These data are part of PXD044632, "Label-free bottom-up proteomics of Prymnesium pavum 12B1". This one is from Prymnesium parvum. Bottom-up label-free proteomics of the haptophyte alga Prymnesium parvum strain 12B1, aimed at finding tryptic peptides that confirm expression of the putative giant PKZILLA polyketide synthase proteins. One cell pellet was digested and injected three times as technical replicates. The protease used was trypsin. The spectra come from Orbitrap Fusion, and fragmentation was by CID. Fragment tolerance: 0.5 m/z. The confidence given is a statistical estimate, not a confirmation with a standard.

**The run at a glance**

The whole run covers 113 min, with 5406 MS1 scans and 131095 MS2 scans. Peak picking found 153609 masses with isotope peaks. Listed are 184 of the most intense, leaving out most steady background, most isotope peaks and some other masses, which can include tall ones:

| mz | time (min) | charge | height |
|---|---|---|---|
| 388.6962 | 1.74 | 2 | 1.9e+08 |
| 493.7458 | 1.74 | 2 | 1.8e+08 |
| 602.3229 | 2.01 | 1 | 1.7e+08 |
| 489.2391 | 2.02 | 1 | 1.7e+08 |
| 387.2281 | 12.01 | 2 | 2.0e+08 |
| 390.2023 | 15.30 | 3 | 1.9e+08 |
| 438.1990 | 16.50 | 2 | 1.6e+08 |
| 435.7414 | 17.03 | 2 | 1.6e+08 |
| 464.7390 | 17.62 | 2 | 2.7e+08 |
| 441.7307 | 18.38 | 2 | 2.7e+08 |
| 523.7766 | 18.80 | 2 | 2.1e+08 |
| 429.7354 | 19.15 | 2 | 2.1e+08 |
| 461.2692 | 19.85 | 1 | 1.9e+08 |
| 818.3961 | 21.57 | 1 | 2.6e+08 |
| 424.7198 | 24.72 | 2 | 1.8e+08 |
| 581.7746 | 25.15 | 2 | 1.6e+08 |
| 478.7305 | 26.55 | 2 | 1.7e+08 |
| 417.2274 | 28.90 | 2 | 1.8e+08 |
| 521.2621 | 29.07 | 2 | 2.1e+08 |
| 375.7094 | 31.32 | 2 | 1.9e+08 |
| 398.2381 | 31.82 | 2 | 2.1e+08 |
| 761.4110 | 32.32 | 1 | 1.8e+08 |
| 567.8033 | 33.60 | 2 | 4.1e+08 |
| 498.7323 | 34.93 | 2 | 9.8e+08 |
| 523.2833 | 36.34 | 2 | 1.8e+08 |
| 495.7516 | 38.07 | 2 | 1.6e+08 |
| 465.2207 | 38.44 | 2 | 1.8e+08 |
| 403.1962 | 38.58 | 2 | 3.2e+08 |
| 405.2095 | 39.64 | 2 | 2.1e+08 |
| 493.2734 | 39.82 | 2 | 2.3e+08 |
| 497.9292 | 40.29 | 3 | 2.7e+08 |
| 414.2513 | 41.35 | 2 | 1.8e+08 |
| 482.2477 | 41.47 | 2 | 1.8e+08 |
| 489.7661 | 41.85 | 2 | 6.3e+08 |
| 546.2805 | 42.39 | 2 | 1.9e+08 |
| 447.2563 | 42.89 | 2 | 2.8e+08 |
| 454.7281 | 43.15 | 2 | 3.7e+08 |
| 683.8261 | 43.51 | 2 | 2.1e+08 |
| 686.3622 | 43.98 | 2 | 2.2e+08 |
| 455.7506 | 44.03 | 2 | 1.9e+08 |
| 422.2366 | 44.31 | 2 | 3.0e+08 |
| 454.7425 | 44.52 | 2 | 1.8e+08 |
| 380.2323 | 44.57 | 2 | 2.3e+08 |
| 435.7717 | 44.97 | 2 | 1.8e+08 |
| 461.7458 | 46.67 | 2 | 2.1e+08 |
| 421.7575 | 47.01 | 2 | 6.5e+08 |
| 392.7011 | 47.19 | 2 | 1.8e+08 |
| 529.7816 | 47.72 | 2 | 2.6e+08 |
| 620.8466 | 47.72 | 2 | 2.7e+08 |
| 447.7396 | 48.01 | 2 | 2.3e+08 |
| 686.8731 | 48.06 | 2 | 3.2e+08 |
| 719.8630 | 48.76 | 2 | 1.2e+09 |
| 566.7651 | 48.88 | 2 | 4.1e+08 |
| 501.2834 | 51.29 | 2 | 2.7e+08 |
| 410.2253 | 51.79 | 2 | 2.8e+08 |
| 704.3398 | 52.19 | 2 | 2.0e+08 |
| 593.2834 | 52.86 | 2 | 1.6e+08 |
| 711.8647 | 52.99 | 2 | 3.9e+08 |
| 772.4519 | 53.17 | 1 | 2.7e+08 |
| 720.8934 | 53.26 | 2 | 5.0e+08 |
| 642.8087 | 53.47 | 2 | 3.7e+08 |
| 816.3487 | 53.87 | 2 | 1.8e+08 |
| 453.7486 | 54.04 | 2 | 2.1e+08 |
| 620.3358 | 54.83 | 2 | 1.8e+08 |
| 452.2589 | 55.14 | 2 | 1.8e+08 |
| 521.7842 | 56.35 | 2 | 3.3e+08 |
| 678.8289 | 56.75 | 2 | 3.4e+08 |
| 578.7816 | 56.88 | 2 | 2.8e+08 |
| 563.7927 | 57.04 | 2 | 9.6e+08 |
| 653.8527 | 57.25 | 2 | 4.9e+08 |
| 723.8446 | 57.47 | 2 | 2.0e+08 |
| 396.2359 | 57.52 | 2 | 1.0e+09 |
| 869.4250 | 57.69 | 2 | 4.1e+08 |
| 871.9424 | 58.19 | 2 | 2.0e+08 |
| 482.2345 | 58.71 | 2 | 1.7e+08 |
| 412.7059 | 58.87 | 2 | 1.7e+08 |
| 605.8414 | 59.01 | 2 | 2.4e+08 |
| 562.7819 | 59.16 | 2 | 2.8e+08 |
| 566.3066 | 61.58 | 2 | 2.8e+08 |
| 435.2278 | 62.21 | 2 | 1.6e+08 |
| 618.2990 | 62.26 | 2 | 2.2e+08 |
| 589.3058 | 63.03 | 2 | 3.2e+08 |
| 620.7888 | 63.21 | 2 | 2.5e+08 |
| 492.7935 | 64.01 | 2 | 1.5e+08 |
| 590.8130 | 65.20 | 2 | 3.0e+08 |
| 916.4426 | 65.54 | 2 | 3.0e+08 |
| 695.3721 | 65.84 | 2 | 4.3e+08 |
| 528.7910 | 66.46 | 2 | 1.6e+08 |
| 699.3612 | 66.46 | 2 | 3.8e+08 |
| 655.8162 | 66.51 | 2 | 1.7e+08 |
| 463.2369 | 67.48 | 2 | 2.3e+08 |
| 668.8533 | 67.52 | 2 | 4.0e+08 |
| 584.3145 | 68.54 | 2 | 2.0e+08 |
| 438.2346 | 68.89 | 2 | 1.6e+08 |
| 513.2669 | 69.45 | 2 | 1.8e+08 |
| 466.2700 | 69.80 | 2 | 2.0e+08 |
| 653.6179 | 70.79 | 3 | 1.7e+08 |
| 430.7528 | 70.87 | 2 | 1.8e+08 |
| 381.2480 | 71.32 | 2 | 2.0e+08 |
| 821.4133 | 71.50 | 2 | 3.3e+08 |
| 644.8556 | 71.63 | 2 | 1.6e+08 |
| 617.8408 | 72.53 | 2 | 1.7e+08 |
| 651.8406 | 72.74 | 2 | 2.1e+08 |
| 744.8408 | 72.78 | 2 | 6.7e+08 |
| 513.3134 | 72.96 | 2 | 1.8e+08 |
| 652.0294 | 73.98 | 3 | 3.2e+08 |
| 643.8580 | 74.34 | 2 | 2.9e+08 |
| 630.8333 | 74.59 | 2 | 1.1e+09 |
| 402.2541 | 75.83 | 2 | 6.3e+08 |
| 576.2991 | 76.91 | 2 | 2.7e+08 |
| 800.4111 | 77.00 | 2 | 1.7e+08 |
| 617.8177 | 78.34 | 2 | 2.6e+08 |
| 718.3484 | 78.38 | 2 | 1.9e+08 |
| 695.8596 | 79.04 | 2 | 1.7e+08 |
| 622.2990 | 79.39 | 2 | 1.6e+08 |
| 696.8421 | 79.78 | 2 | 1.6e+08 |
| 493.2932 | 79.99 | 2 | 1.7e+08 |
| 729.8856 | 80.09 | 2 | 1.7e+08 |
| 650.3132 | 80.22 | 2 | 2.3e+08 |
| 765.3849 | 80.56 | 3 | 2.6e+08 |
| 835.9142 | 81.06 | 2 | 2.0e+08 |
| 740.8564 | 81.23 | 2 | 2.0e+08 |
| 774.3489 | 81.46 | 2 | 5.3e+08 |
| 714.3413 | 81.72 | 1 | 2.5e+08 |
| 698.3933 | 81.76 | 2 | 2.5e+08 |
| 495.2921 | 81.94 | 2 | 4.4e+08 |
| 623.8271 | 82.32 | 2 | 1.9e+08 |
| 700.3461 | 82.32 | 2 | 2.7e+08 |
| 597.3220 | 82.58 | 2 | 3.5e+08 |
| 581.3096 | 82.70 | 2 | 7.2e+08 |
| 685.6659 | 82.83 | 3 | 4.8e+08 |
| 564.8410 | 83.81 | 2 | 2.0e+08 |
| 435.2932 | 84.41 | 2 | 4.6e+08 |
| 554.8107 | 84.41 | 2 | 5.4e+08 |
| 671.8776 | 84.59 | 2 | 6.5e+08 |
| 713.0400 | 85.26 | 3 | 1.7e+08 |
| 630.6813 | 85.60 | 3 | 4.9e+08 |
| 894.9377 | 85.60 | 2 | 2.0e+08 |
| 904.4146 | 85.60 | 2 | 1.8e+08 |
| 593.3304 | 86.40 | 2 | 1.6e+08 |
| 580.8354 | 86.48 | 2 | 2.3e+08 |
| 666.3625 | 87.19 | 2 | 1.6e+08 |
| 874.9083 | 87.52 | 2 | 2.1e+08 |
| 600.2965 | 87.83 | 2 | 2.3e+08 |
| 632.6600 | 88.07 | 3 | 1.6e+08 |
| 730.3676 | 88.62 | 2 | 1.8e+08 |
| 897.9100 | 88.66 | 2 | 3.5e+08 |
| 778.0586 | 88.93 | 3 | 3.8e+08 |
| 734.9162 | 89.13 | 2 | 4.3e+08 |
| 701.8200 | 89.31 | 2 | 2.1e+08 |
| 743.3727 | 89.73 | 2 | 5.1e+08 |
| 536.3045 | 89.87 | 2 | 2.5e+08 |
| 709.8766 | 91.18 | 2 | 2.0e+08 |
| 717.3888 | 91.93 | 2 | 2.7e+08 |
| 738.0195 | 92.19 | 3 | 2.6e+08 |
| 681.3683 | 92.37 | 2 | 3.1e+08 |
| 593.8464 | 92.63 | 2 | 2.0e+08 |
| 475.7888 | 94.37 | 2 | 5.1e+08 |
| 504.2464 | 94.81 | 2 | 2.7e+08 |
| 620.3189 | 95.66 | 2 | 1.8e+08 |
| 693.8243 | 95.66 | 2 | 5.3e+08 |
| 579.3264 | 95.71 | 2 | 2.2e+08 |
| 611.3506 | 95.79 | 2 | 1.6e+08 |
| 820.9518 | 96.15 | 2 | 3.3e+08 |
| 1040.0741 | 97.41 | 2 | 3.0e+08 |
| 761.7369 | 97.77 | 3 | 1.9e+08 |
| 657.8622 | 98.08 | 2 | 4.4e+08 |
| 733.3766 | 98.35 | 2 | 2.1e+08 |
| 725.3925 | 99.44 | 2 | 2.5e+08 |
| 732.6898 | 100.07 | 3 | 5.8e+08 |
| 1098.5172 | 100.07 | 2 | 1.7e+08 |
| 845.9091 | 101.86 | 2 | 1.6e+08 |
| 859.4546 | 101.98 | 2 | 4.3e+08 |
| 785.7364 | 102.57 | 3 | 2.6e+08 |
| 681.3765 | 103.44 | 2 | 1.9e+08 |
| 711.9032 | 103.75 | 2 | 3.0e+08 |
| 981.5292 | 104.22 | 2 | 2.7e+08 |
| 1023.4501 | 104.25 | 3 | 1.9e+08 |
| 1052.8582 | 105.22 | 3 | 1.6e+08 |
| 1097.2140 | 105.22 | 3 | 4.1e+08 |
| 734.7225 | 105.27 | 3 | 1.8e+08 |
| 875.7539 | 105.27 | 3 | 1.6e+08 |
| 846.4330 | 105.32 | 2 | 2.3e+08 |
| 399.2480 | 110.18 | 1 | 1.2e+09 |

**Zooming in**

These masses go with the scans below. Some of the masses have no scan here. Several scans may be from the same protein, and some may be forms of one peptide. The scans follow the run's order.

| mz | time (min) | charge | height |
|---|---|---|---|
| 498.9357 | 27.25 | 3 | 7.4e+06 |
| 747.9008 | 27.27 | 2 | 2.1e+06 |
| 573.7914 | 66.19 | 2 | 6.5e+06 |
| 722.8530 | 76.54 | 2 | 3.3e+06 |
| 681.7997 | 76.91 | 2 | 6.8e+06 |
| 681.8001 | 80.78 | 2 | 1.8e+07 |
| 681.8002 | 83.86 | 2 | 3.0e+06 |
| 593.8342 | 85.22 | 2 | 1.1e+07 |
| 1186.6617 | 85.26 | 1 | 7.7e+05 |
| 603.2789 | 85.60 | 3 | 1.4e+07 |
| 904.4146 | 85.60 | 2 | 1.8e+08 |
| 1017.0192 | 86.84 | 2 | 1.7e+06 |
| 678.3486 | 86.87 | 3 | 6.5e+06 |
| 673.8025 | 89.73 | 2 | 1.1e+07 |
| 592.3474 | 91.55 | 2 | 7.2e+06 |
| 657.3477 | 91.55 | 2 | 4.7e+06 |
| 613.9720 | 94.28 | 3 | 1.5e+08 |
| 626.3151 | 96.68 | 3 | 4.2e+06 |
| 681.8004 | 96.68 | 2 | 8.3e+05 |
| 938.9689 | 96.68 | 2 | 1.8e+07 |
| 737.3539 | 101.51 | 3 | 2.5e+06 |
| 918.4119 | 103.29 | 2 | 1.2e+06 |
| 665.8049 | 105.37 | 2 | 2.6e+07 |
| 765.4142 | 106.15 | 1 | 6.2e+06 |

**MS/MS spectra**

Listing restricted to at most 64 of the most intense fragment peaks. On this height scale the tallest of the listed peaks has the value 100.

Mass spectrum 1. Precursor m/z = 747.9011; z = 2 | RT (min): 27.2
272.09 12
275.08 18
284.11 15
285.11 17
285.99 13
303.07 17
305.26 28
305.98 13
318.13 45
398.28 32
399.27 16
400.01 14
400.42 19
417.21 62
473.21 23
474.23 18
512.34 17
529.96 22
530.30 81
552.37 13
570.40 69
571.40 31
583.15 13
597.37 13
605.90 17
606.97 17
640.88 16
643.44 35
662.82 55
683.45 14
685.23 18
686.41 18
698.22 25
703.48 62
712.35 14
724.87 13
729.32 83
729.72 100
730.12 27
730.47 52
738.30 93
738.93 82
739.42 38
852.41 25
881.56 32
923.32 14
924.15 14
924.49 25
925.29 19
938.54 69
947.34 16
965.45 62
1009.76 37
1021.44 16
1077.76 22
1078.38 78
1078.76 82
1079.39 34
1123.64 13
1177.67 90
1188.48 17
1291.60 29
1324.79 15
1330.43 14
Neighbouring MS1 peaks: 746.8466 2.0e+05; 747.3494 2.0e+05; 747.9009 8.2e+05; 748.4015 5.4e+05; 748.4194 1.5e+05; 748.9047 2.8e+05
Interpretation: VAGGSNAGHTIIVNGK
Estimated confidence: 99%
From: Adenylosuccinate synthetase (AB1Y20_022630, A0AB34JGV8)
Annotation: 285.11 -> b4, 318.13 -> y3, 417.21 -> y4, 512.34 -> y5-H2O, 530.30 -> y5, 605.90 -> y12++, 643.44 -> y6, 662.82 -> y14++, 738.93 -> precursor-H2O++, 852.41 -> b10, 881.56 -> y8, 938.54 -> y9, 965.45 -> b11, 1009.76 -> y10, 1123.64 -> y11, 1177.67 -> b13, 1291.60 -> b14, 1324.79 -> y14

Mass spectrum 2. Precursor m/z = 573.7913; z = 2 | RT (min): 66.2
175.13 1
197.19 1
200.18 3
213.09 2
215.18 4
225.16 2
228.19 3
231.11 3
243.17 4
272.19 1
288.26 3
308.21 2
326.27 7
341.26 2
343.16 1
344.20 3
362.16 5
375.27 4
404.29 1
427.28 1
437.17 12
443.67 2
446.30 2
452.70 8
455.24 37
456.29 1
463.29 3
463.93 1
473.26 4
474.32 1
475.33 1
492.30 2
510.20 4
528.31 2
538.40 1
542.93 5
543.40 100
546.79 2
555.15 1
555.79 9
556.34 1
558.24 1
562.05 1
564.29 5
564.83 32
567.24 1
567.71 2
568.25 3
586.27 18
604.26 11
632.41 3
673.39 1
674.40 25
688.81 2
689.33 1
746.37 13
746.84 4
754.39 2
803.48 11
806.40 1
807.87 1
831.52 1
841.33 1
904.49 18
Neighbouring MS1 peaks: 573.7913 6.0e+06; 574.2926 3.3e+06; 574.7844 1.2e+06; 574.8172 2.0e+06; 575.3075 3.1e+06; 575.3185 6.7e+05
Interpretation: ELTEMPASLR
Estimated confidence: 99%
From: Adenylosuccinate synthetase (AB1Y20_022630, A0AB34JGV8)
Annotation: 215.18 -> a2, 243.17 -> b2, 288.26 -> y2, 326.27 -> b3-H2O, 344.20 -> b3, 375.27 -> y3, 446.30 -> y4, 452.70 -> y8++, 455.24 -> b4-H2O, 456.29 -> b4-H2O iso1, 473.26 -> b4, 474.32 -> b4 iso1, 543.40 -> y5, 564.83 -> precursor-H2O++, 586.27 -> b5-H2O, 604.26 -> b5, 674.40 -> y6, 803.48 -> y7, 904.49 -> y8

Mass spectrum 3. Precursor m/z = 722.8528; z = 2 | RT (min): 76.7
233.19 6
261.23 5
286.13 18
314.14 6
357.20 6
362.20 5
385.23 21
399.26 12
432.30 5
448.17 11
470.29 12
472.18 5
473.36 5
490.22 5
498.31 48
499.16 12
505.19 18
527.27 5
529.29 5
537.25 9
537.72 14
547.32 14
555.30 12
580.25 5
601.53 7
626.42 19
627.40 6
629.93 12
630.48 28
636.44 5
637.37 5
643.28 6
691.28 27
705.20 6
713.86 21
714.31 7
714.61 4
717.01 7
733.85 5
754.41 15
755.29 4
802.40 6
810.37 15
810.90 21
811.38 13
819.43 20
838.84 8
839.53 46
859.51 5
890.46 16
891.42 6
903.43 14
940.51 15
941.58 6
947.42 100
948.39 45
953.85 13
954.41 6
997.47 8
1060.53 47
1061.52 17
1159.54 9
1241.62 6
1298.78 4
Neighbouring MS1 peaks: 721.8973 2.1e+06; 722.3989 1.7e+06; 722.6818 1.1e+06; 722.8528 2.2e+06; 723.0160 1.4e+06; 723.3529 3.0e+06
Interpretation: ADVVLGAQWGDEGK
Estimated confidence: 99%
From: Adenylosuccinate synthetase (AB1Y20_022630, A0AB34JGV8)
Annotation: 286.13 -> b3, 357.20 -> a4, 385.23 -> b4, 448.17 -> y4, 470.29 -> a5, 498.31 -> b5, 499.16 -> b5 iso1, 505.19 -> y5, 527.27 -> a6, 537.25 -> b6-H2O, 555.30 -> b6, 580.25 -> y11++, 626.42 -> b7, 627.40 -> b7 iso1, 629.93 -> y12++, 691.28 -> y6, 713.86 -> precursor-H2O++, 754.41 -> b8, 755.29 -> b8 iso1, 802.40 -> y7-NH3, 819.43 -> y7, 890.46 -> y8, 891.42 -> y8 iso1, 940.51 -> b9, 941.58 -> b9 iso1, 947.42 -> y9, 948.39 -> y9 iso1, 997.47 -> b10, 1060.53 -> y10, 1061.52 -> y10 iso1, 1159.54 -> y11

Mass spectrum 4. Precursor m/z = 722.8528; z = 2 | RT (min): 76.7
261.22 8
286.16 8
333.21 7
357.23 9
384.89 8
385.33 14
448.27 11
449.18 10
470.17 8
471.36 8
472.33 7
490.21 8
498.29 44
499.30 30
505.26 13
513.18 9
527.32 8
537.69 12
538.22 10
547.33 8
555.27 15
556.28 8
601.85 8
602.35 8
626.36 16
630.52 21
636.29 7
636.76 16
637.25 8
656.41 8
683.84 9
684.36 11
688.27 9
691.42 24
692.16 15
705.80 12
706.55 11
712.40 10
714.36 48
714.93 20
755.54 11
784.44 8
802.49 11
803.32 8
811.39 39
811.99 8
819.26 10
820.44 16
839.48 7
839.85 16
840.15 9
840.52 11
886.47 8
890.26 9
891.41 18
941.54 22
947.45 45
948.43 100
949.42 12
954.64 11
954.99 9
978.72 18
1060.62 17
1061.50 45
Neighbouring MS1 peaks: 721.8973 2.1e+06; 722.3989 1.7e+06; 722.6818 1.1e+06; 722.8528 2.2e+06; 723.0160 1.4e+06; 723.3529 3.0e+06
The same precursor as scan 3 and at about the same time. The peaks in common include that scan's b6, b7, y4, y5, y6, y7, y9 and y10.
Interpretation: ADVVLGAQWGDEGK
Estimated confidence: 99%
From: Adenylosuccinate synthetase (AB1Y20_022630, A0AB34JGV8)
Annotation: 286.16 -> b3, 333.21 -> y3, 357.23 -> a4, 385.33 -> b4, 448.27 -> y4, 498.29 -> b5, 505.26 -> y5, 527.32 -> a6, 555.27 -> b6, 626.36 -> b7, 691.42 -> y6, 819.26 -> y7, 947.45 -> y9, 1060.62 -> y10

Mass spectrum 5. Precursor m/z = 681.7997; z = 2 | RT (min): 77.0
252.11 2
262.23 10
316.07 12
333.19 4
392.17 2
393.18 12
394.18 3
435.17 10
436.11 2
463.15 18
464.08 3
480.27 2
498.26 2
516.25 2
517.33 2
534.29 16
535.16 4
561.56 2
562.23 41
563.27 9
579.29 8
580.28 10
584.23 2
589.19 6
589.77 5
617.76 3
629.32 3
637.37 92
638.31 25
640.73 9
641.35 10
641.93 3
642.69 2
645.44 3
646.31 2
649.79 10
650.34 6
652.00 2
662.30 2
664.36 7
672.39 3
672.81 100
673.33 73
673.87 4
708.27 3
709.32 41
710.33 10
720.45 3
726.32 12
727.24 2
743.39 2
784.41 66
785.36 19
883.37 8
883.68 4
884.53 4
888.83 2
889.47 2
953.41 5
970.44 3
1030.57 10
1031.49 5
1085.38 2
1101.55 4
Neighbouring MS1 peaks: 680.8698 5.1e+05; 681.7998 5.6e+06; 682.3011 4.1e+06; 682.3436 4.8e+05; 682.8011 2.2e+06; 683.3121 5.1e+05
Interpretation: QGM[+15.9949]FVM[+15.9949]PFMSR
Estimated confidence: 99%
From: Photosystem II CP47 reaction center protein (psbB, Q2WEE6)
Annotation: 262.23 -> y2, 316.07 -> b3-NH3, 333.19 -> b3, 393.18 -> y3, 394.18 -> y3 iso1, 463.15 -> b4-NH3, 464.08 -> b4-NH3 iso1, 480.27 -> b4, 562.23 -> b5-NH3, 563.27 -> b5-NH3 iso1, 579.29 -> b5, 580.28 -> y9-H2O++, 617.76 -> y10++, 637.37 -> y5, 638.31 -> y5 iso1, 672.81 -> precursor-H2O++, 708.27 -> b6-H2O, 709.32 -> b6-NH3, 710.33 -> b6-NH3 iso1, 726.32 -> b6, 727.24 -> b6 iso1, 784.41 -> y6, 785.36 -> y6 iso1, 883.37 -> y7, 953.41 -> b8-NH3, 970.44 -> b8, 1030.57 -> y8, 1031.49 -> y8 iso1, 1101.55 -> b9

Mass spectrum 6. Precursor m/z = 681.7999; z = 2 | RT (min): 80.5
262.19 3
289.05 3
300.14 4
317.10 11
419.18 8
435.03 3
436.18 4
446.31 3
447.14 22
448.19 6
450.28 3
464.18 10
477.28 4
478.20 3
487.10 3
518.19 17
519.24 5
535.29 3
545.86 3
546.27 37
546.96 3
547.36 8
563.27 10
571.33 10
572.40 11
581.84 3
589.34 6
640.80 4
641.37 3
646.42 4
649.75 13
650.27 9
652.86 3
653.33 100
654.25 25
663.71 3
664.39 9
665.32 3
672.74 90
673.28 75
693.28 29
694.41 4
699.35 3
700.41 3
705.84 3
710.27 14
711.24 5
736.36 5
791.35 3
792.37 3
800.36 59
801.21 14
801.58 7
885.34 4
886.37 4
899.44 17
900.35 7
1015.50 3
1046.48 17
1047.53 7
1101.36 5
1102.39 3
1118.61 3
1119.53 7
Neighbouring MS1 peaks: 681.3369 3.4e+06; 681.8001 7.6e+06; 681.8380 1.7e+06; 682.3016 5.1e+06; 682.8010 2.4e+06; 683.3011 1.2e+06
Interpretation: QGMFVM[+15.9949]PFM[+15.9949]SR
Estimated confidence: 99%
From: Photosystem II CP47 reaction center protein (psbB, Q2WEE6)
Annotation: 262.19 -> y2, 289.05 -> a3, 300.14 -> b3-NH3, 317.10 -> b3, 436.18 -> a4, 446.31 -> b4-H2O, 447.14 -> b4-NH3, 448.19 -> b4-NH3 iso1, 450.28 -> y7++, 464.18 -> b4, 535.29 -> a5, 546.27 -> b5-NH3, 563.27 -> b5, 589.34 -> y9++, 653.33 -> y5, 654.25 -> y5 iso1, 672.74 -> precursor-H2O++, 693.28 -> b6-NH3, 694.41 -> b6-NH3 iso1, 710.27 -> b6, 711.24 -> b6 iso1, 800.36 -> y6, 801.21 -> y6 iso1, 899.44 -> y7, 900.35 -> y7 iso1, 1046.48 -> y8, 1047.53 -> y8 iso1, 1101.36 -> b9, 1102.39 -> b9 iso1

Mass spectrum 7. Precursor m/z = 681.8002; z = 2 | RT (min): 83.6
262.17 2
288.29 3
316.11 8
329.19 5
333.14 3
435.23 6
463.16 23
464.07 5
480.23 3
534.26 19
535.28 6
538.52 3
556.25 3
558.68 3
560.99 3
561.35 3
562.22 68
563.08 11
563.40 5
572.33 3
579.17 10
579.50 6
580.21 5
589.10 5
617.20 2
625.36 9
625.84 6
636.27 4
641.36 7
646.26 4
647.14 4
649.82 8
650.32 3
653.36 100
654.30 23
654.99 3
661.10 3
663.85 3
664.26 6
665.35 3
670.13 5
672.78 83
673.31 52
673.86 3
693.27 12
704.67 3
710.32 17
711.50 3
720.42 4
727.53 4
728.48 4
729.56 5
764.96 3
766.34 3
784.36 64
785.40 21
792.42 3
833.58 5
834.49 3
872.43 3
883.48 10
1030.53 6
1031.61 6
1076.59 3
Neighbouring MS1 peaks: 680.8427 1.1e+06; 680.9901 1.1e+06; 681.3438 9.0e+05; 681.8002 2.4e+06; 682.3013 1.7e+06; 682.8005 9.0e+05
Same precursor as scan 6, but 3 min later. A modification may sit on another residue here, which would move the fragments between the two sites. Recurring here: scan 6's b6, y2 and y5.
Interpretation: QGM[+15.9949]FVMPFM[+15.9949]SR
Estimated confidence: 99%
From: Photosystem II CP47 reaction center protein (psbB, Q2WEE6)
Annotation: 262.17 -> y2, 316.11 -> b3-NH3, 333.14 -> b3, 463.16 -> b4-NH3, 464.07 -> b4-NH3 iso1, 480.23 -> b4, 556.25 -> y4, 561.35 -> b5-H2O, 562.22 -> b5-NH3, 563.08 -> b5-NH3 iso1, 579.17 -> b5, 653.36 -> y5, 654.30 -> y5 iso1, 672.78 -> precursor-H2O++, 693.27 -> b6-NH3, 710.32 -> b6, 711.50 -> b6 iso1, 766.34 -> y6-H2O, 784.36 -> y6, 785.40 -> y6 iso1, 883.48 -> y7, 1030.53 -> y8

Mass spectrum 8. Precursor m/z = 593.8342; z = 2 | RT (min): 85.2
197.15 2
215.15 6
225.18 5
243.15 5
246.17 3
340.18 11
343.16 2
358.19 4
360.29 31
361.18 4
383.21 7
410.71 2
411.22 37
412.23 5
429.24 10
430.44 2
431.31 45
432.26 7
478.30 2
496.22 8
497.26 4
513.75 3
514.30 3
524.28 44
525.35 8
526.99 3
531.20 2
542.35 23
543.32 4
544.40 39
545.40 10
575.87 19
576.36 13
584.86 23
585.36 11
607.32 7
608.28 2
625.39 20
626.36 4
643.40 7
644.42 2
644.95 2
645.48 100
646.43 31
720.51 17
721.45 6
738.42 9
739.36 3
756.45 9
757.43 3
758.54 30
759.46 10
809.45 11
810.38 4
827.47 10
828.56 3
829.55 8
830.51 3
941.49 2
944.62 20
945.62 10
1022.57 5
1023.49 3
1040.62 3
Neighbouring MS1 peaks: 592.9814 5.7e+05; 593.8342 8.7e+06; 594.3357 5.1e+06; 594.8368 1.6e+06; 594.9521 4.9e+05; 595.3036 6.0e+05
Interpretation: ELDALTLANVK
Estimated confidence: 99%
From: Adenylosuccinate synthetase (AB1Y20_022630, A0AB34JGV8)
Annotation: 215.15 -> a2, 225.18 -> b2-H2O, 243.15 -> b2, 246.17 -> y2, 340.18 -> b3-H2O, 343.16 -> y3-NH3, 358.19 -> b3, 360.29 -> y3, 361.18 -> y3 iso1, 411.22 -> b4-H2O, 429.24 -> b4, 430.44 -> b4 iso1, 431.31 -> y4, 432.26 -> y4 iso1, 514.30 -> a5, 524.28 -> b5-H2O, 525.35 -> b5-H2O iso1, 542.35 -> b5, 543.32 -> b5 iso1, 544.40 -> y5, 545.40 -> y5 iso1, 584.86 -> precursor-H2O++, 625.39 -> b6-H2O, 626.36 -> b6-H2O iso1, 643.40 -> b6, 644.42 -> b6 iso1, 645.48 -> y6, 646.43 -> y6 iso1, 738.42 -> b7-H2O, 739.36 -> b7-H2O iso1, 756.45 -> b7, 757.43 -> b7 iso1, 758.54 -> y7, 759.46 -> y7 iso1, 809.45 -> b8-H2O, 810.38 -> b8-H2O iso1, 827.47 -> b8, 828.56 -> b8 iso1, 829.55 -> y8, 830.51 -> y8 iso1, 941.49 -> b9, 944.62 -> y9, 945.62 -> y9 iso1, 1022.57 -> b10-H2O, 1023.49 -> b10-H2O iso1

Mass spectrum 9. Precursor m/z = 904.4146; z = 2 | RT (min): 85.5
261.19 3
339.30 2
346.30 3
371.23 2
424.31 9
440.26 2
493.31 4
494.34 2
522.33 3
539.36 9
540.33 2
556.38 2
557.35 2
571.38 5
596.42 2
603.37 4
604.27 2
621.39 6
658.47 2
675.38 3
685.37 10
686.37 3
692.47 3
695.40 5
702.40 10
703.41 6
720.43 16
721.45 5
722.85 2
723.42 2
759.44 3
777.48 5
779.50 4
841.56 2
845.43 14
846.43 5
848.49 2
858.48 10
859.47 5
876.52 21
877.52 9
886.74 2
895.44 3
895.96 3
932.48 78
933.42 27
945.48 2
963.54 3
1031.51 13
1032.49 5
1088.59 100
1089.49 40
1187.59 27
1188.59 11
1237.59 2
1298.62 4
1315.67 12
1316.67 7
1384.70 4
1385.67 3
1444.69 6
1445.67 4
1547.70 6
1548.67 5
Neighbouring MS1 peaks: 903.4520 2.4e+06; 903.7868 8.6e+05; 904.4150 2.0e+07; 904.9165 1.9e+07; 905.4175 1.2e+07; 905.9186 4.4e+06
Interpretation: YSIEQVGVSC[+57.0215]NFYGGK
Estimated confidence: 99%
From: Photosystem II CP47 reaction center protein (psbB, Q2WEE6)
Annotation: 261.19 -> y3, 346.30 -> b3-H2O, 424.31 -> y4, 493.31 -> b4, 494.34 -> b4 iso1, 571.38 -> y5, 603.37 -> b5-H2O, 621.39 -> b5, 658.47 -> y12++, 685.37 -> y6, 686.37 -> y6 iso1, 692.47 -> a6, 702.40 -> b6-H2O, 720.43 -> b6, 721.45 -> b6 iso1, 722.85 -> y13++, 759.44 -> b7-H2O, 777.48 -> b7, 779.50 -> y14++, 845.43 -> y7, 846.43 -> y7 iso1, 848.49 -> a8, 858.48 -> b8-H2O, 876.52 -> b8, 877.52 -> b8 iso1, 895.44 -> precursor-H2O++, 932.48 -> y8, 933.42 -> y8 iso1, 945.48 -> b9-H2O, 963.54 -> b9, 1031.51 -> y9, 1032.49 -> y9 iso1, 1088.59 -> y10, 1089.49 -> y10 iso1, 1187.59 -> y11, 1188.59 -> y11 iso1, 1237.59 -> b11, 1298.62 -> y12-NH3, 1315.67 -> y12, 1316.67 -> y12 iso1, 1384.70 -> b12, 1385.67 -> b12 iso1, 1444.69 -> y13, 1445.67 -> y13 iso1, 1547.70 -> b13, 1548.67 -> b13 iso1

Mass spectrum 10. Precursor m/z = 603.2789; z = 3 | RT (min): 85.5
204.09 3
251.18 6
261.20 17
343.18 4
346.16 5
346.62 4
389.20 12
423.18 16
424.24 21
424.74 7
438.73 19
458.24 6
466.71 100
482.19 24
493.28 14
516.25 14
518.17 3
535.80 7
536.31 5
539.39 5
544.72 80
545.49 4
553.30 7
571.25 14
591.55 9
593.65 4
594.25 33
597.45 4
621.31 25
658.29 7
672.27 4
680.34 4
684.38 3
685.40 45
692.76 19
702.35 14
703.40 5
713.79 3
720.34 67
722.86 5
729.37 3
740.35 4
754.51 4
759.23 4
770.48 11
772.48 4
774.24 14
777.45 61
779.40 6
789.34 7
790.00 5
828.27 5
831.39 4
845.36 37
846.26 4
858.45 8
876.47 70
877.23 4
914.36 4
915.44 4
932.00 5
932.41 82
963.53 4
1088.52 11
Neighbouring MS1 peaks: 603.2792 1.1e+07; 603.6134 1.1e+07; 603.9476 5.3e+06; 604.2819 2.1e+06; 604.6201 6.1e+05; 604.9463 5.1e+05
The same neutral mass as scan 9, at another charge and at about the same time. Shared peaks include that scan's y5, y6, y7, y8, y10, y12++, y13++ and y14++.
Interpretation: YSIEQVGVSC[+57.0215]NFYGGK
Estimated confidence: 99%
From: Photosystem II CP47 reaction center protein (psbB, Q2WEE6)
Annotation: 204.09 -> y2, 251.18 -> b2, 261.20 -> y3, 343.18 -> y6++, 346.16 -> b3-H2O, 389.20 -> b7++, 423.18 -> y7++, 424.24 -> y4, 438.73 -> b8++, 466.71 -> y8++, 482.19 -> b9++, 493.28 -> b4, 516.25 -> y9++, 544.72 -> y10++, 571.25 -> y5, 594.25 -> y11++, 621.31 -> b5, 658.29 -> y12++, 685.40 -> y6, 692.76 -> b12++, 702.35 -> b6-H2O, 720.34 -> b6, 722.86 -> y13++, 770.48 -> y14-H2O++, 774.24 -> b13++, 777.45 -> b7, 779.40 -> y14++, 831.39 -> b15++, 845.36 -> y7, 846.26 -> y7 iso1, 858.45 -> b8-H2O, 876.47 -> b8, 914.36 -> y8-H2O, 932.41 -> y8, 963.53 -> b9, 1088.52 -> y10

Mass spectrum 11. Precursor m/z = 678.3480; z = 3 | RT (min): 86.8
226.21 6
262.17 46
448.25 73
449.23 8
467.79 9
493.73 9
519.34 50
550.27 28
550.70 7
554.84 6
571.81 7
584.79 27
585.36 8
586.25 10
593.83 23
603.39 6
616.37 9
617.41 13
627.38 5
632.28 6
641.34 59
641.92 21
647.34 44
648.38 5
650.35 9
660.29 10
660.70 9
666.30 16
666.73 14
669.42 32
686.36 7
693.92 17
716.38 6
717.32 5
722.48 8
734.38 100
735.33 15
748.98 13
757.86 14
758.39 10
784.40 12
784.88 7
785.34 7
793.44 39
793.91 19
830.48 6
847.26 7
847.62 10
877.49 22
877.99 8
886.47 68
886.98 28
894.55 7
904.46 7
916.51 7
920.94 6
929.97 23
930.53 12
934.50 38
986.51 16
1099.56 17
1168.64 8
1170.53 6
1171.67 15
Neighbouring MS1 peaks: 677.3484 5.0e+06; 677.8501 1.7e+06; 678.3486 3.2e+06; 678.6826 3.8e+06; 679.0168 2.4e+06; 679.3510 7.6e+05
Interpretation: RVETSLNEGLSLSQAWSR
Estimated confidence: 99%
From: Photosystem II CP47 reaction center protein (psbB, Q2WEE6)
Annotation: 262.17 -> y2, 448.25 -> y3, 449.23 -> y3 iso1, 467.79 -> y8++, 493.73 -> b9++, 519.34 -> y4, 550.27 -> b10++, 584.79 -> b11-H2O++, 593.83 -> b11++, 617.41 -> y11++, 641.34 -> b12-H2O++, 647.34 -> y5, 648.38 -> y5 iso1, 650.35 -> b12++, 669.42 -> b6-NH3, 686.36 -> b6, 693.92 -> b13++, 716.38 -> y6-H2O, 734.38 -> y6, 735.33 -> y6 iso1, 748.98 -> b14-H2O++, 757.86 -> b14++, 784.40 -> b15-H2O++, 793.44 -> b15++, 830.48 -> y7-NH3, 877.49 -> b16-H2O++, 886.47 -> b16++, 916.51 -> y8-H2O, 920.94 -> b17-H2O++, 929.97 -> b17++ or y17-H2O++, 934.50 -> y8, 986.51 -> b9, 1099.56 -> b10, 1168.64 -> b11-H2O

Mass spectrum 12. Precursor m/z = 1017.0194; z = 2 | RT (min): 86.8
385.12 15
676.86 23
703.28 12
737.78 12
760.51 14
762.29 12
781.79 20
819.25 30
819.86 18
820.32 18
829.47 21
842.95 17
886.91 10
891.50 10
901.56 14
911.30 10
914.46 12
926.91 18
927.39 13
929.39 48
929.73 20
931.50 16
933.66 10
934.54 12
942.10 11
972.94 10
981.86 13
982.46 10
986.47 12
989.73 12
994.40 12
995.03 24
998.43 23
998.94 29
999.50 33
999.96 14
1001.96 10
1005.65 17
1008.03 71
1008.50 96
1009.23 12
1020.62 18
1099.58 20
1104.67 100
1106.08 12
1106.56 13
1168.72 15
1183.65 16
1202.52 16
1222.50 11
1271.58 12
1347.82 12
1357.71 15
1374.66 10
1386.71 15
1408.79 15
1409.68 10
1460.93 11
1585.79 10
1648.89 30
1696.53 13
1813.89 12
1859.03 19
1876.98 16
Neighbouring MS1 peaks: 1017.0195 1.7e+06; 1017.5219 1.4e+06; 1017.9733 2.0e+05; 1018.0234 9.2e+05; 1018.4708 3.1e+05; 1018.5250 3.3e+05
Same neutral mass as scan 11, in a different charge state and at about the same time. Recurring here: that scan's b9, b10 and y8.
Interpretation: RVETSLNEGLSLSQAWSR
Estimated confidence: 99%
From: Photosystem II CP47 reaction center protein (psbB, Q2WEE6)
Annotation: 829.47 -> y7-H2O, 901.56 -> a8, 929.39 -> b8, 934.54 -> y8, 986.47 -> b9, 1008.50 -> precursor-H2O++, 1099.58 -> b10, 1104.67 -> y10, 1168.72 -> b11-H2O, 1347.82 -> y12, 1386.71 -> b13, 1460.93 -> y13, 1585.79 -> b15, 1648.89 -> y15, 1859.03 -> b17, 1876.98 -> y17

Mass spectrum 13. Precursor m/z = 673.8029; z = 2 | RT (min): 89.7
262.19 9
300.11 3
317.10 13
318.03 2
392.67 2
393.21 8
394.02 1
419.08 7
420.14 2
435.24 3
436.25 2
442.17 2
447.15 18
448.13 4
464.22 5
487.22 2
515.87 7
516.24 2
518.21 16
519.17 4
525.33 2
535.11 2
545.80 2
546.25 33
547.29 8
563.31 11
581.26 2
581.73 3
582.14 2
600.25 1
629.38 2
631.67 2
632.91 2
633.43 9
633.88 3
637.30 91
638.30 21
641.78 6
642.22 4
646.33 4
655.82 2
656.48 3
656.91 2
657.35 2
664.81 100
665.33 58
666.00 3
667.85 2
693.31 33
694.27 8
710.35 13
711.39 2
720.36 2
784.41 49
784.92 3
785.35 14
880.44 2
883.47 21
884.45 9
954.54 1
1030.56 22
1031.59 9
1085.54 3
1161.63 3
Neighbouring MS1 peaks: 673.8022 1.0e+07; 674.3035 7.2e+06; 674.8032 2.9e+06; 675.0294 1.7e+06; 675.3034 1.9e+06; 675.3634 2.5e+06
Relative to scan 5, the neutral mass is about 15.99 Da lighter. Recurring here: that scan's y2, y3, y5, y6, y7 and y8. Shifted by that mass: that scan's b3 to 317.10, b4 to 464.22, b5 to 563.31, b6 to 710.35, b9 to 1085.54.
Interpretation: QGMFVM[+15.9949]PFMSR
Estimated confidence: 99%
From: Photosystem II CP47 reaction center protein (psbB, Q2WEE6)
Annotation: 262.19 -> y2, 300.11 -> b3-NH3, 317.10 -> b3, 393.21 -> y3, 394.02 -> y3 iso1, 447.15 -> b4-NH3, 448.13 -> b4-NH3 iso1, 464.22 -> b4, 515.87 -> y8++, 546.25 -> b5-NH3, 547.29 -> b5-NH3 iso1, 563.31 -> b5, 637.30 -> y5, 638.30 -> y5 iso1, 664.81 -> precursor-H2O++, 693.31 -> b6-NH3, 694.27 -> b6-NH3 iso1, 710.35 -> b6, 711.39 -> b6 iso1, 784.41 -> y6, 883.47 -> y7, 884.45 -> y7 iso1, 1030.56 -> y8, 1031.59 -> y8 iso1, 1085.54 -> b9, 1161.63 -> y9

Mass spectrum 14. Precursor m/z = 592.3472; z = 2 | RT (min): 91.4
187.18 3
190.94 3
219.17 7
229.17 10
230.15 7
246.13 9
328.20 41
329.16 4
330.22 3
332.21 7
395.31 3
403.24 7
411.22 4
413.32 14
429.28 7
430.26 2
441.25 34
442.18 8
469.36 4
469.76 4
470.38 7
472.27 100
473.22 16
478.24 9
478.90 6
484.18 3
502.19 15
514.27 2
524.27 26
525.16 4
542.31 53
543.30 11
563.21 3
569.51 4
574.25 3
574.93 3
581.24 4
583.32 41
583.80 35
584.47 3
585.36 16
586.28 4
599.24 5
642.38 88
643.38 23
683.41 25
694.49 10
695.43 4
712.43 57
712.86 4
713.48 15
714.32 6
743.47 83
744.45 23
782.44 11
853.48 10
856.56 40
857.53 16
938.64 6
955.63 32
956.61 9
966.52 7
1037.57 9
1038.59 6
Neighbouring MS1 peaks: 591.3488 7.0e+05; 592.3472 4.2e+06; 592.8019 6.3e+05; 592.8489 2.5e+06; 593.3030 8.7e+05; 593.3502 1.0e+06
Interpretation: LDVLTGLPEVK
Estimated confidence: 99%
From: Adenylosuccinate synthetase (AB1Y20_022630, A0AB34JGV8)
Annotation: 229.17 -> b2, 246.13 -> y2, 328.20 -> b3, 413.32 -> a4, 441.25 -> b4, 442.18 -> b4 iso1, 472.27 -> y4, 473.22 -> y4 iso1, 478.24 -> y9++, 524.27 -> b5-H2O, 525.16 -> b5-H2O iso1, 542.31 -> b5, 543.30 -> b5 iso1, 581.24 -> b6-H2O, 583.32 -> precursor-H2O++, 585.36 -> y5, 586.28 -> y5 iso1, 599.24 -> b6, 642.38 -> y6, 643.38 -> y6 iso1, 694.49 -> b7-H2O, 695.43 -> b7-H2O iso1, 712.43 -> b7, 743.47 -> y7, 744.45 -> y7 iso1, 856.56 -> y8, 857.53 -> y8 iso1, 955.63 -> y9, 956.61 -> y9 iso1, 1037.57 -> b10, 1038.59 -> b10 iso1

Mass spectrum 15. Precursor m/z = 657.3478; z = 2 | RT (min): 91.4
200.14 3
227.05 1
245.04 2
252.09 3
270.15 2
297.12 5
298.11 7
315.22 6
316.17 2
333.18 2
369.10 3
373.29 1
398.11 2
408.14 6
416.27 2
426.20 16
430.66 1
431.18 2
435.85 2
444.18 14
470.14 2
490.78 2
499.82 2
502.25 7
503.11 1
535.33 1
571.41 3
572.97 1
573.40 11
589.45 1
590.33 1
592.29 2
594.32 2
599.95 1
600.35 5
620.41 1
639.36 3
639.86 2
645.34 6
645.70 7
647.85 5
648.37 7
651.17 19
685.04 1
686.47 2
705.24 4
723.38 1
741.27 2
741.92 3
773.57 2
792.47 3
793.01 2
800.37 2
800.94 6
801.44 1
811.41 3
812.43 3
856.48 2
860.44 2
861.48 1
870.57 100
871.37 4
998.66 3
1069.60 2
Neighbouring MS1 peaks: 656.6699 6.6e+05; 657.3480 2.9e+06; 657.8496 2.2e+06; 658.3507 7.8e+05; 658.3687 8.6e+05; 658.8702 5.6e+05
Interpretation: EDAQPSIAELLK
Estimated confidence: 99%
From: Adenylosuccinate synthetase (AB1Y20_022630, A0AB34JGV8)
Annotation: 298.11 -> b3-H2O, 316.17 -> b3, 426.20 -> b4-H2O, 444.18 -> b4, 499.82 -> y9++, 502.25 -> y4, 503.11 -> y4 iso1, 573.40 -> y5, 600.35 -> a6, 648.37 -> precursor-H2O++, 773.57 -> y7, 812.43 -> b8, 870.57 -> y8, 871.37 -> y8 iso1, 998.66 -> y9, 1069.60 -> y10

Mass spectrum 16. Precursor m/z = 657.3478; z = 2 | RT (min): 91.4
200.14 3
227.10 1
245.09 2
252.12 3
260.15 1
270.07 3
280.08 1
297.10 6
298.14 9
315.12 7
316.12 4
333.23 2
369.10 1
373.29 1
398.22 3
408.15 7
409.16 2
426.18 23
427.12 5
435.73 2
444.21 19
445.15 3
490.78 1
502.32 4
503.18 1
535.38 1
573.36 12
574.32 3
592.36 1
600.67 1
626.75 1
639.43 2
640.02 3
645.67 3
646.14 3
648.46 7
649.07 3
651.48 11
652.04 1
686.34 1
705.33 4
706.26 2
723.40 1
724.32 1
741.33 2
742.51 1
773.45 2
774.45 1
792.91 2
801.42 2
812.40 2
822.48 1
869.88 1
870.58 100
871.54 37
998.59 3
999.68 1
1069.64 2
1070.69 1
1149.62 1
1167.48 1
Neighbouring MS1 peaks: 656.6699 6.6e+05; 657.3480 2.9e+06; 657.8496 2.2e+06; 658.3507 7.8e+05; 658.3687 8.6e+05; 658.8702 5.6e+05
Same precursor as scan 15 and at about the same time. The peaks in common include scan 15's b4, b8, y4, y5, y7, y8, y9 and y10.
Interpretation: EDAQPSIAELLK
Estimated confidence: 99%
From: Adenylosuccinate synthetase (AB1Y20_022630, A0AB34JGV8)
Annotation: 298.14 -> b3-H2O, 316.12 -> b3, 373.29 -> y3, 426.18 -> b4-H2O, 444.21 -> b4, 445.15 -> b4 iso1, 502.32 -> y4, 503.18 -> y4 iso1, 573.36 -> y5, 574.32 -> y5 iso1, 648.46 -> precursor-H2O++, 741.33 -> b7, 742.51 -> b7 iso1, 773.45 -> y7, 774.45 -> y7 iso1, 812.40 -> b8, 870.58 -> y8, 871.54 -> y8 iso1, 998.59 -> y9, 999.68 -> y9 iso1, 1069.64 -> y10, 1070.69 -> y10 iso1

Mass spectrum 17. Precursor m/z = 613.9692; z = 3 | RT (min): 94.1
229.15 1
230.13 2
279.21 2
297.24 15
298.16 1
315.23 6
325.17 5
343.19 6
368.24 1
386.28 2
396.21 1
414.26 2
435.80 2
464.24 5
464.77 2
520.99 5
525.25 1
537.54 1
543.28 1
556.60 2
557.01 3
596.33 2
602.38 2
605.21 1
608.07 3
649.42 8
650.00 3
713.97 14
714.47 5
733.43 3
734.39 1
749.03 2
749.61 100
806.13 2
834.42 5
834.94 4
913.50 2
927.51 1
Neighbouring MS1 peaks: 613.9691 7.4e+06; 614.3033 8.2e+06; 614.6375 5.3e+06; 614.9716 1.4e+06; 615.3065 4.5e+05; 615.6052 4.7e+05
Interpretation: GDGIAEAWLGHPVFQDK
Estimated confidence: 99%
From: Photosystem II CP47 reaction center protein (psbB, Q2WEE6)
Annotation: 315.23 -> a4, 325.17 -> b4-H2O, 343.19 -> b4, 414.26 -> b5, 435.80 -> y7++, 464.24 -> y8++, 520.99 -> y9++, 608.07 -> precursor-H2O+++, 649.42 -> y11++, 713.97 -> y12++, 733.43 -> y6, 734.39 -> y6 iso1, 749.61 -> y13++, 806.13 -> y14++, 834.42 -> y15++

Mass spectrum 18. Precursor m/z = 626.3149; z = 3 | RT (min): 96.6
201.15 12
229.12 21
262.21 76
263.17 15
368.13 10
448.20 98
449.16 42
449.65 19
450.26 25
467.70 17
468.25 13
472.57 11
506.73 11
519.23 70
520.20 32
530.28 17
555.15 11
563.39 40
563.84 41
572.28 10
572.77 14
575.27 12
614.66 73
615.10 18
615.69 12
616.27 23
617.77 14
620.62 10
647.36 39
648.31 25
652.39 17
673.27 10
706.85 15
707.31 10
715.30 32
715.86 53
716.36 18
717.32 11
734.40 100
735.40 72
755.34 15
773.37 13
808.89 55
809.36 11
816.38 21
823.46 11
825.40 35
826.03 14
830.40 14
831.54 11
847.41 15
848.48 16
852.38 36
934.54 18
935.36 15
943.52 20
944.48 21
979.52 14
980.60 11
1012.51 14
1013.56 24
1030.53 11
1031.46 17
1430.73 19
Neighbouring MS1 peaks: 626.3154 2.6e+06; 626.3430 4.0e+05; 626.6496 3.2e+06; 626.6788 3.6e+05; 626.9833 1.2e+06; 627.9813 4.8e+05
Compared with scan 11, the neutral mass is about 156.10 Da lighter. Recurring here: scan 11's y2, y3, y4, y5, y6, y8, y8++ and y11++. Shifted by that mass, divided by the ion's charge: that scan's b6 to 530.28 (b5 here), b9 to 830.40 (b8 here), b10 to 943.52 (b9 here), b10++ to 472.57 (b9++ here), b12++ to 572.28 (b11++ here).
Interpretation: VETSLNEGLSLSQAWSR
Estimated confidence: 99%
From: Photosystem II CP47 reaction center protein (psbB, Q2WEE6)
Annotation: 201.15 -> a2, 229.12 -> b2, 262.21 -> y2, 448.20 -> y3, 467.70 -> y8++, 472.57 -> b9++, 506.73 -> b10-H2O++, 519.23 -> y4, 520.20 -> y4 iso1, 530.28 -> b5, 563.39 -> b11-H2O++, 572.28 -> b11++, 616.27 -> b12++ or a6, 617.77 -> y11++, 620.62 -> precursor-H2O+++, 647.36 -> y5, 715.86 -> b14++, 734.40 -> y6, 755.34 -> b7-H2O, 773.37 -> b7, 808.89 -> b15++, 825.40 -> y15++, 830.40 -> b8, 847.41 -> y7, 852.38 -> b16++, 934.54 -> y8, 943.52 -> b9, 1012.51 -> b10-H2O, 1030.53 -> b10

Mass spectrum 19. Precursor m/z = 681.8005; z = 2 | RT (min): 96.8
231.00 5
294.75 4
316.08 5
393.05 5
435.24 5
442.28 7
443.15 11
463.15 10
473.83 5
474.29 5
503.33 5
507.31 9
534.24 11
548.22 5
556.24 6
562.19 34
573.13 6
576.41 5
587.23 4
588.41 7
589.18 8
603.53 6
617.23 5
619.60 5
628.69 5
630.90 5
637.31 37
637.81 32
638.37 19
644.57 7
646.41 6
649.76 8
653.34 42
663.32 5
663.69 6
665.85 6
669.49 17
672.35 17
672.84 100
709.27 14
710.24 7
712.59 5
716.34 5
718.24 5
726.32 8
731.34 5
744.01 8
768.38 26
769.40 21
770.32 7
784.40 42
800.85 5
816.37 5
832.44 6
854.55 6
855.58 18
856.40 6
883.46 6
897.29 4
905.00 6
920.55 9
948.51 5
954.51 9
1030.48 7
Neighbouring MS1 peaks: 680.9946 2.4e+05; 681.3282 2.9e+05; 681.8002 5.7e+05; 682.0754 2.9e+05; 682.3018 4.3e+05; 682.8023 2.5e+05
The same precursor as scan 7, but 13 min later. A modification may sit on another residue here, which would move the fragments between the two sites. Shared peaks include scan 7's y6, y7 and y8.
Interpretation: QGM[+15.9949]FVM[+15.9949]PFMSR
Estimated confidence: 90%
Other possibilities: QGM[+15.9949]FVMPFM[+15.9949]SR (prob. 10%)
From: Photosystem II CP47 reaction center protein (psbB, Q2WEE6)
Annotation (top candidate): 316.08 -> b3-NH3, 463.15 -> b4-NH3, 562.19 -> b5-NH3, 589.18 -> y9++, 637.31 -> y5, 672.84 -> precursor-H2O++, 709.27 -> b6-NH3, 710.24 -> b6-NH3 iso1, 726.32 -> b6, 784.40 -> y6, 883.46 -> y7, 1030.48 -> y8

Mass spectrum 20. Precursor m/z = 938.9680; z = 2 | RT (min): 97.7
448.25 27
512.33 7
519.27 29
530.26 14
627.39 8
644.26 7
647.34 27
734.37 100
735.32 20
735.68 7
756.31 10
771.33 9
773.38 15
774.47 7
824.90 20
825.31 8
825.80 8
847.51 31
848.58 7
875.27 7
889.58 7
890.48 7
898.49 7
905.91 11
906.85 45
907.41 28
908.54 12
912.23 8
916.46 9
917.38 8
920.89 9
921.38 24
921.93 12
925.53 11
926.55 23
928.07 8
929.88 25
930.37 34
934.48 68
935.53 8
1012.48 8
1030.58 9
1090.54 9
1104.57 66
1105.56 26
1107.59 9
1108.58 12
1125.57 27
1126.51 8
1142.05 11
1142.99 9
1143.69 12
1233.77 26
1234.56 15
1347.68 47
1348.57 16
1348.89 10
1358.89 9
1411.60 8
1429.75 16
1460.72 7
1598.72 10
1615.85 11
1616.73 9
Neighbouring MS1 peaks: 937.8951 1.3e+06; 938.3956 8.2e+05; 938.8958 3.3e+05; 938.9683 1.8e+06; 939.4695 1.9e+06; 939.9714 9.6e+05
The same neutral mass as scan 18, at another charge. Recurring here: scan 18's b5, b7, y3, y4, y5, y6, y7 and y8.
Interpretation: VETSLNEGLSLSQAWSR
Estimated confidence: 99%
From: Photosystem II CP47 reaction center protein (psbB, Q2WEE6)
Annotation: 448.25 -> y3, 512.33 -> b5-H2O, 519.27 -> y4, 530.26 -> b5, 627.39 -> b6-NH3, 644.26 -> b6, 647.34 -> y5, 734.37 -> y6, 735.32 -> y6 iso1, 756.31 -> b7-NH3, 773.38 -> b7, 824.90 -> y15++, 847.51 -> y7, 848.58 -> y7 iso1, 889.58 -> y16++, 916.46 -> y8-H2O, 925.53 -> b9-H2O, 926.55 -> b9-NH3, 930.37 -> precursor-H2O++, 934.48 -> y8, 935.53 -> y8 iso1, 1012.48 -> b10-H2O, 1030.58 -> b10 or y9-NH3, 1104.57 -> y10, 1105.56 -> y10 iso1, 1125.57 -> b11-H2O, 1126.51 -> b11-H2O iso1, 1143.69 -> b11, 1233.77 -> y11, 1347.68 -> y12, 1348.57 -> y12 iso1, 1429.75 -> b14, 1460.72 -> y13, 1598.72 -> b15-NH3, 1615.85 -> b15, 1616.73 -> b15 iso1

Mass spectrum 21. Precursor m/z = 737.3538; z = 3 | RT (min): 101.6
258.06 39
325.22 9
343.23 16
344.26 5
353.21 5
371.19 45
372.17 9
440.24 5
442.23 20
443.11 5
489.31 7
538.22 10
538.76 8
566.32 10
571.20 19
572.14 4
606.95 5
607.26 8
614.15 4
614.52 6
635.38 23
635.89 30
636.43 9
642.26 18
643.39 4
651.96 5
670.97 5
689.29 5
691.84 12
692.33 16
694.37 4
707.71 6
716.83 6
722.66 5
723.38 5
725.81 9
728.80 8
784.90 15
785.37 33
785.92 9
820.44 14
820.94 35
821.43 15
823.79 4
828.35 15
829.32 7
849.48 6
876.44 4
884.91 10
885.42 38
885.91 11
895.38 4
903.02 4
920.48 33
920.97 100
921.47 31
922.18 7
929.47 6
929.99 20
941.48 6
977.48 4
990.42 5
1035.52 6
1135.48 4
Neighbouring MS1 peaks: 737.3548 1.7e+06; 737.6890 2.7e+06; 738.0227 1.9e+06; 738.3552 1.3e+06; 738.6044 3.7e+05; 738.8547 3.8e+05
Interpretation: [+27.9949]-GDGIAEAWLGHPVFQDKEGR
Estimated confidence: 90%
From: Photosystem II CP47 reaction center protein (psbB, Q2WEE6)
Annotation: 258.06 -> b3, 343.23 -> y3-H2O or a4, 353.21 -> b4-H2O, 371.19 -> b4, 372.17 -> b4 iso1, 440.24 -> y7++, 442.23 -> b5, 443.11 -> b5 iso1, 489.31 -> y4, 538.22 -> y9++, 571.20 -> b6, 572.14 -> b6 iso1, 607.26 -> y10++, 635.38 -> y11++, 642.26 -> b7, 643.39 -> b7 iso1, 692.33 -> y12++, 785.37 -> y13++, 820.44 -> y14++, 828.35 -> b8, 829.32 -> b8 iso1, 885.42 -> y15++, 920.48 -> y16++, 941.48 -> b9, 1135.48 -> b11

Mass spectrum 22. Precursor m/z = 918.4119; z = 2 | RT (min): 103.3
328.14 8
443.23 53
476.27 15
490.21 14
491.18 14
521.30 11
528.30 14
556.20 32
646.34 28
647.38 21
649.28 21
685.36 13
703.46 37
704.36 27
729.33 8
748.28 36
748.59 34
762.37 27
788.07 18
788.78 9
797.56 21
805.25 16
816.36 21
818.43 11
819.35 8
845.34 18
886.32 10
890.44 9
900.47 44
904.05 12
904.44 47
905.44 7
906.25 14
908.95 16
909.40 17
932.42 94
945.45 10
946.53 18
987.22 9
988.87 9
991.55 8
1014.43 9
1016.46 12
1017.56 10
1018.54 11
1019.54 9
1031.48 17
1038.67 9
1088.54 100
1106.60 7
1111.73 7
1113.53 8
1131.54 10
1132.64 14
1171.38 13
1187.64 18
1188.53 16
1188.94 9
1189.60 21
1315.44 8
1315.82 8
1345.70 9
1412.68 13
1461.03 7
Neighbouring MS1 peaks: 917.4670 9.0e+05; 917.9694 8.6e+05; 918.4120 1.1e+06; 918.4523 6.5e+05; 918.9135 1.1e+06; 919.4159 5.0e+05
Against scan 10, this peptide measures about 27.99 Da heavier. The peaks in common include that scan's y6, y7, y8 and y10. Moved by the same mass: scan 10's b4 to 521.30, b5 to 649.28, b6 to 748.28, b7 to 805.25, b8 to 904.44.
Interpretation: [+27.9949]-YSIEQVGVSC[+57.0215]NFYGGK
Estimated confidence: 90%
From: Photosystem II CP47 reaction center protein (psbB, Q2WEE6)
Annotation: 521.30 -> b4, 649.28 -> b5, 685.36 -> y6, 748.28 -> b6, 805.25 -> b7, 845.34 -> y7, 904.44 -> b8, 905.44 -> b8 iso1, 909.40 -> precursor-H2O++, 932.42 -> y8, 991.55 -> b9, 1014.43 -> y9-NH3, 1031.48 -> y9, 1088.54 -> y10, 1187.64 -> y11, 1188.53 -> y11 iso1, 1412.68 -> b12

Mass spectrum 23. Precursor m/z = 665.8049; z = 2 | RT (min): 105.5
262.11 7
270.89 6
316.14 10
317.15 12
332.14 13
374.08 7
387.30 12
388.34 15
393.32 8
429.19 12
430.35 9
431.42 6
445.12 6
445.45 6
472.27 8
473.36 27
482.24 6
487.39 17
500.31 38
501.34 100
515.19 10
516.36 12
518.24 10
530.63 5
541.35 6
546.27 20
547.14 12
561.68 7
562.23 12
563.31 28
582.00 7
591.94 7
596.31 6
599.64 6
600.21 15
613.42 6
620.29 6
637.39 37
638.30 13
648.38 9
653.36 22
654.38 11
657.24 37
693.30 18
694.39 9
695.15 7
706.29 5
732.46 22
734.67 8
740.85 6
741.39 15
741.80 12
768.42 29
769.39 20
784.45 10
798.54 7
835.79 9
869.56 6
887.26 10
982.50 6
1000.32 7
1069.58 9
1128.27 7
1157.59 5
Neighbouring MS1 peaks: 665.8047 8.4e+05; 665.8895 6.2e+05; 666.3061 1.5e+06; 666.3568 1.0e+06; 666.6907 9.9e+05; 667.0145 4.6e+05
Against scan 13, the neutral mass is about 16.00 Da lighter. The peaks in common include that scan's b3, b5, y2, y3 and y5. Shifted by that mass: that scan's b9 to 1069.58, y6 to 768.42.
Interpretation: QGMFVMPFMSR
Estimated confidence: 98%
From: Photosystem II CP47 reaction center protein (psbB, Q2WEE6)
Annotation: 262.11 -> y2, 317.15 -> b3, 393.32 -> y3, 546.27 -> b5-NH3, 563.31 -> b5, 620.29 -> y5-NH3, 637.39 -> y5, 638.30 -> y5 iso1, 657.24 -> precursor-H2O++, 768.42 -> y6, 1069.58 -> b9

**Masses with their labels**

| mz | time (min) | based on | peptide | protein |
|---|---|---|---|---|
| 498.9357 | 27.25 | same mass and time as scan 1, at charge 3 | VAGGSNAGHTIIVNGK | Adenylosuccinate synthetase (A0AB34JGV8) |
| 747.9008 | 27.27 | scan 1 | VAGGSNAGHTIIVNGK | Adenylosuccinate synthetase (A0AB34JGV8) |
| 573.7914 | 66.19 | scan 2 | ELTEMPASLR | Adenylosuccinate synthetase (A0AB34JGV8) |
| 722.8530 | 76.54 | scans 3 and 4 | ADVVLGAQWGDEGK | Adenylosuccinate synthetase (A0AB34JGV8) |
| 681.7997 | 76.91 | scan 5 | QGM[+15.9949]FVM[+15.9949]PFMSR | psbB |
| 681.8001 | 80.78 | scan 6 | QGMFVM[+15.9949]PFM[+15.9949]SR | psbB |
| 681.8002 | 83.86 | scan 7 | QGM[+15.9949]FVMPFM[+15.9949]SR | psbB |
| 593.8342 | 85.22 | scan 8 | ELDALTLANVK | Adenylosuccinate synthetase (A0AB34JGV8) |
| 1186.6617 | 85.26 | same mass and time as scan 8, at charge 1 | ELDALTLANVK | Adenylosuccinate synthetase (A0AB34JGV8) |
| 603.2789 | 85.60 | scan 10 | YSIEQVGVSC[+57.0215]NFYGGK | psbB |
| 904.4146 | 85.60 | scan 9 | YSIEQVGVSC[+57.0215]NFYGGK | psbB |
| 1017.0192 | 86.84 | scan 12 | RVETSLNEGLSLSQAWSR | psbB |
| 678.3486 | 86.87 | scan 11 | RVETSLNEGLSLSQAWSR | psbB |
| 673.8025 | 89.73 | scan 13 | QGMFVM[+15.9949]PFMSR | psbB |
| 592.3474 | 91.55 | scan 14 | LDVLTGLPEVK | Adenylosuccinate synthetase (A0AB34JGV8) |
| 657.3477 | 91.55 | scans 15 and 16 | EDAQPSIAELLK | Adenylosuccinate synthetase (A0AB34JGV8) |
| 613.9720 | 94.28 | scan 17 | GDGIAEAWLGHPVFQDK | psbB |
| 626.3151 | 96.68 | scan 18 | VETSLNEGLSLSQAWSR | psbB |
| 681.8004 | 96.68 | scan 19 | QGM[+15.9949]FVM[+15.9949]PFMSR (site uncertain) | psbB |
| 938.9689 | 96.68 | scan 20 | VETSLNEGLSLSQAWSR | psbB |
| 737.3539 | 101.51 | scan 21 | [+27.9949]-GDGIAEAWLGHPVFQDKEGR | psbB |
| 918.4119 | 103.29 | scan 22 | [+27.9949]-YSIEQVGVSC[+57.0215]NFYGGK | psbB |
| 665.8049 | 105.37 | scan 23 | QGMFVMPFMSR | psbB |
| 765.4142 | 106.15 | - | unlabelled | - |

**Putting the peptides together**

- Scans 1, 2, 3, 4, 8, 14, 15 and 16: 6 peptides of Adenylosuccinate synthetase (AB1Y20_022630, A0AB34JGV8). These scans cover residues 32-43, 62-75, 92-107, 141-151, 387-397 and 408-417 of its 479 residues.
- Scans 5, 6, 7, 9, 10, 11, 12, 13, 17, 18, 19, 20, 21, 22 and 23: 6 peptides of Photosystem II CP47 reaction center protein (psbB, Q2WEE6). These scans cover residues 36-46, 265-282, 311-330 and 368-383 of its 453 residues.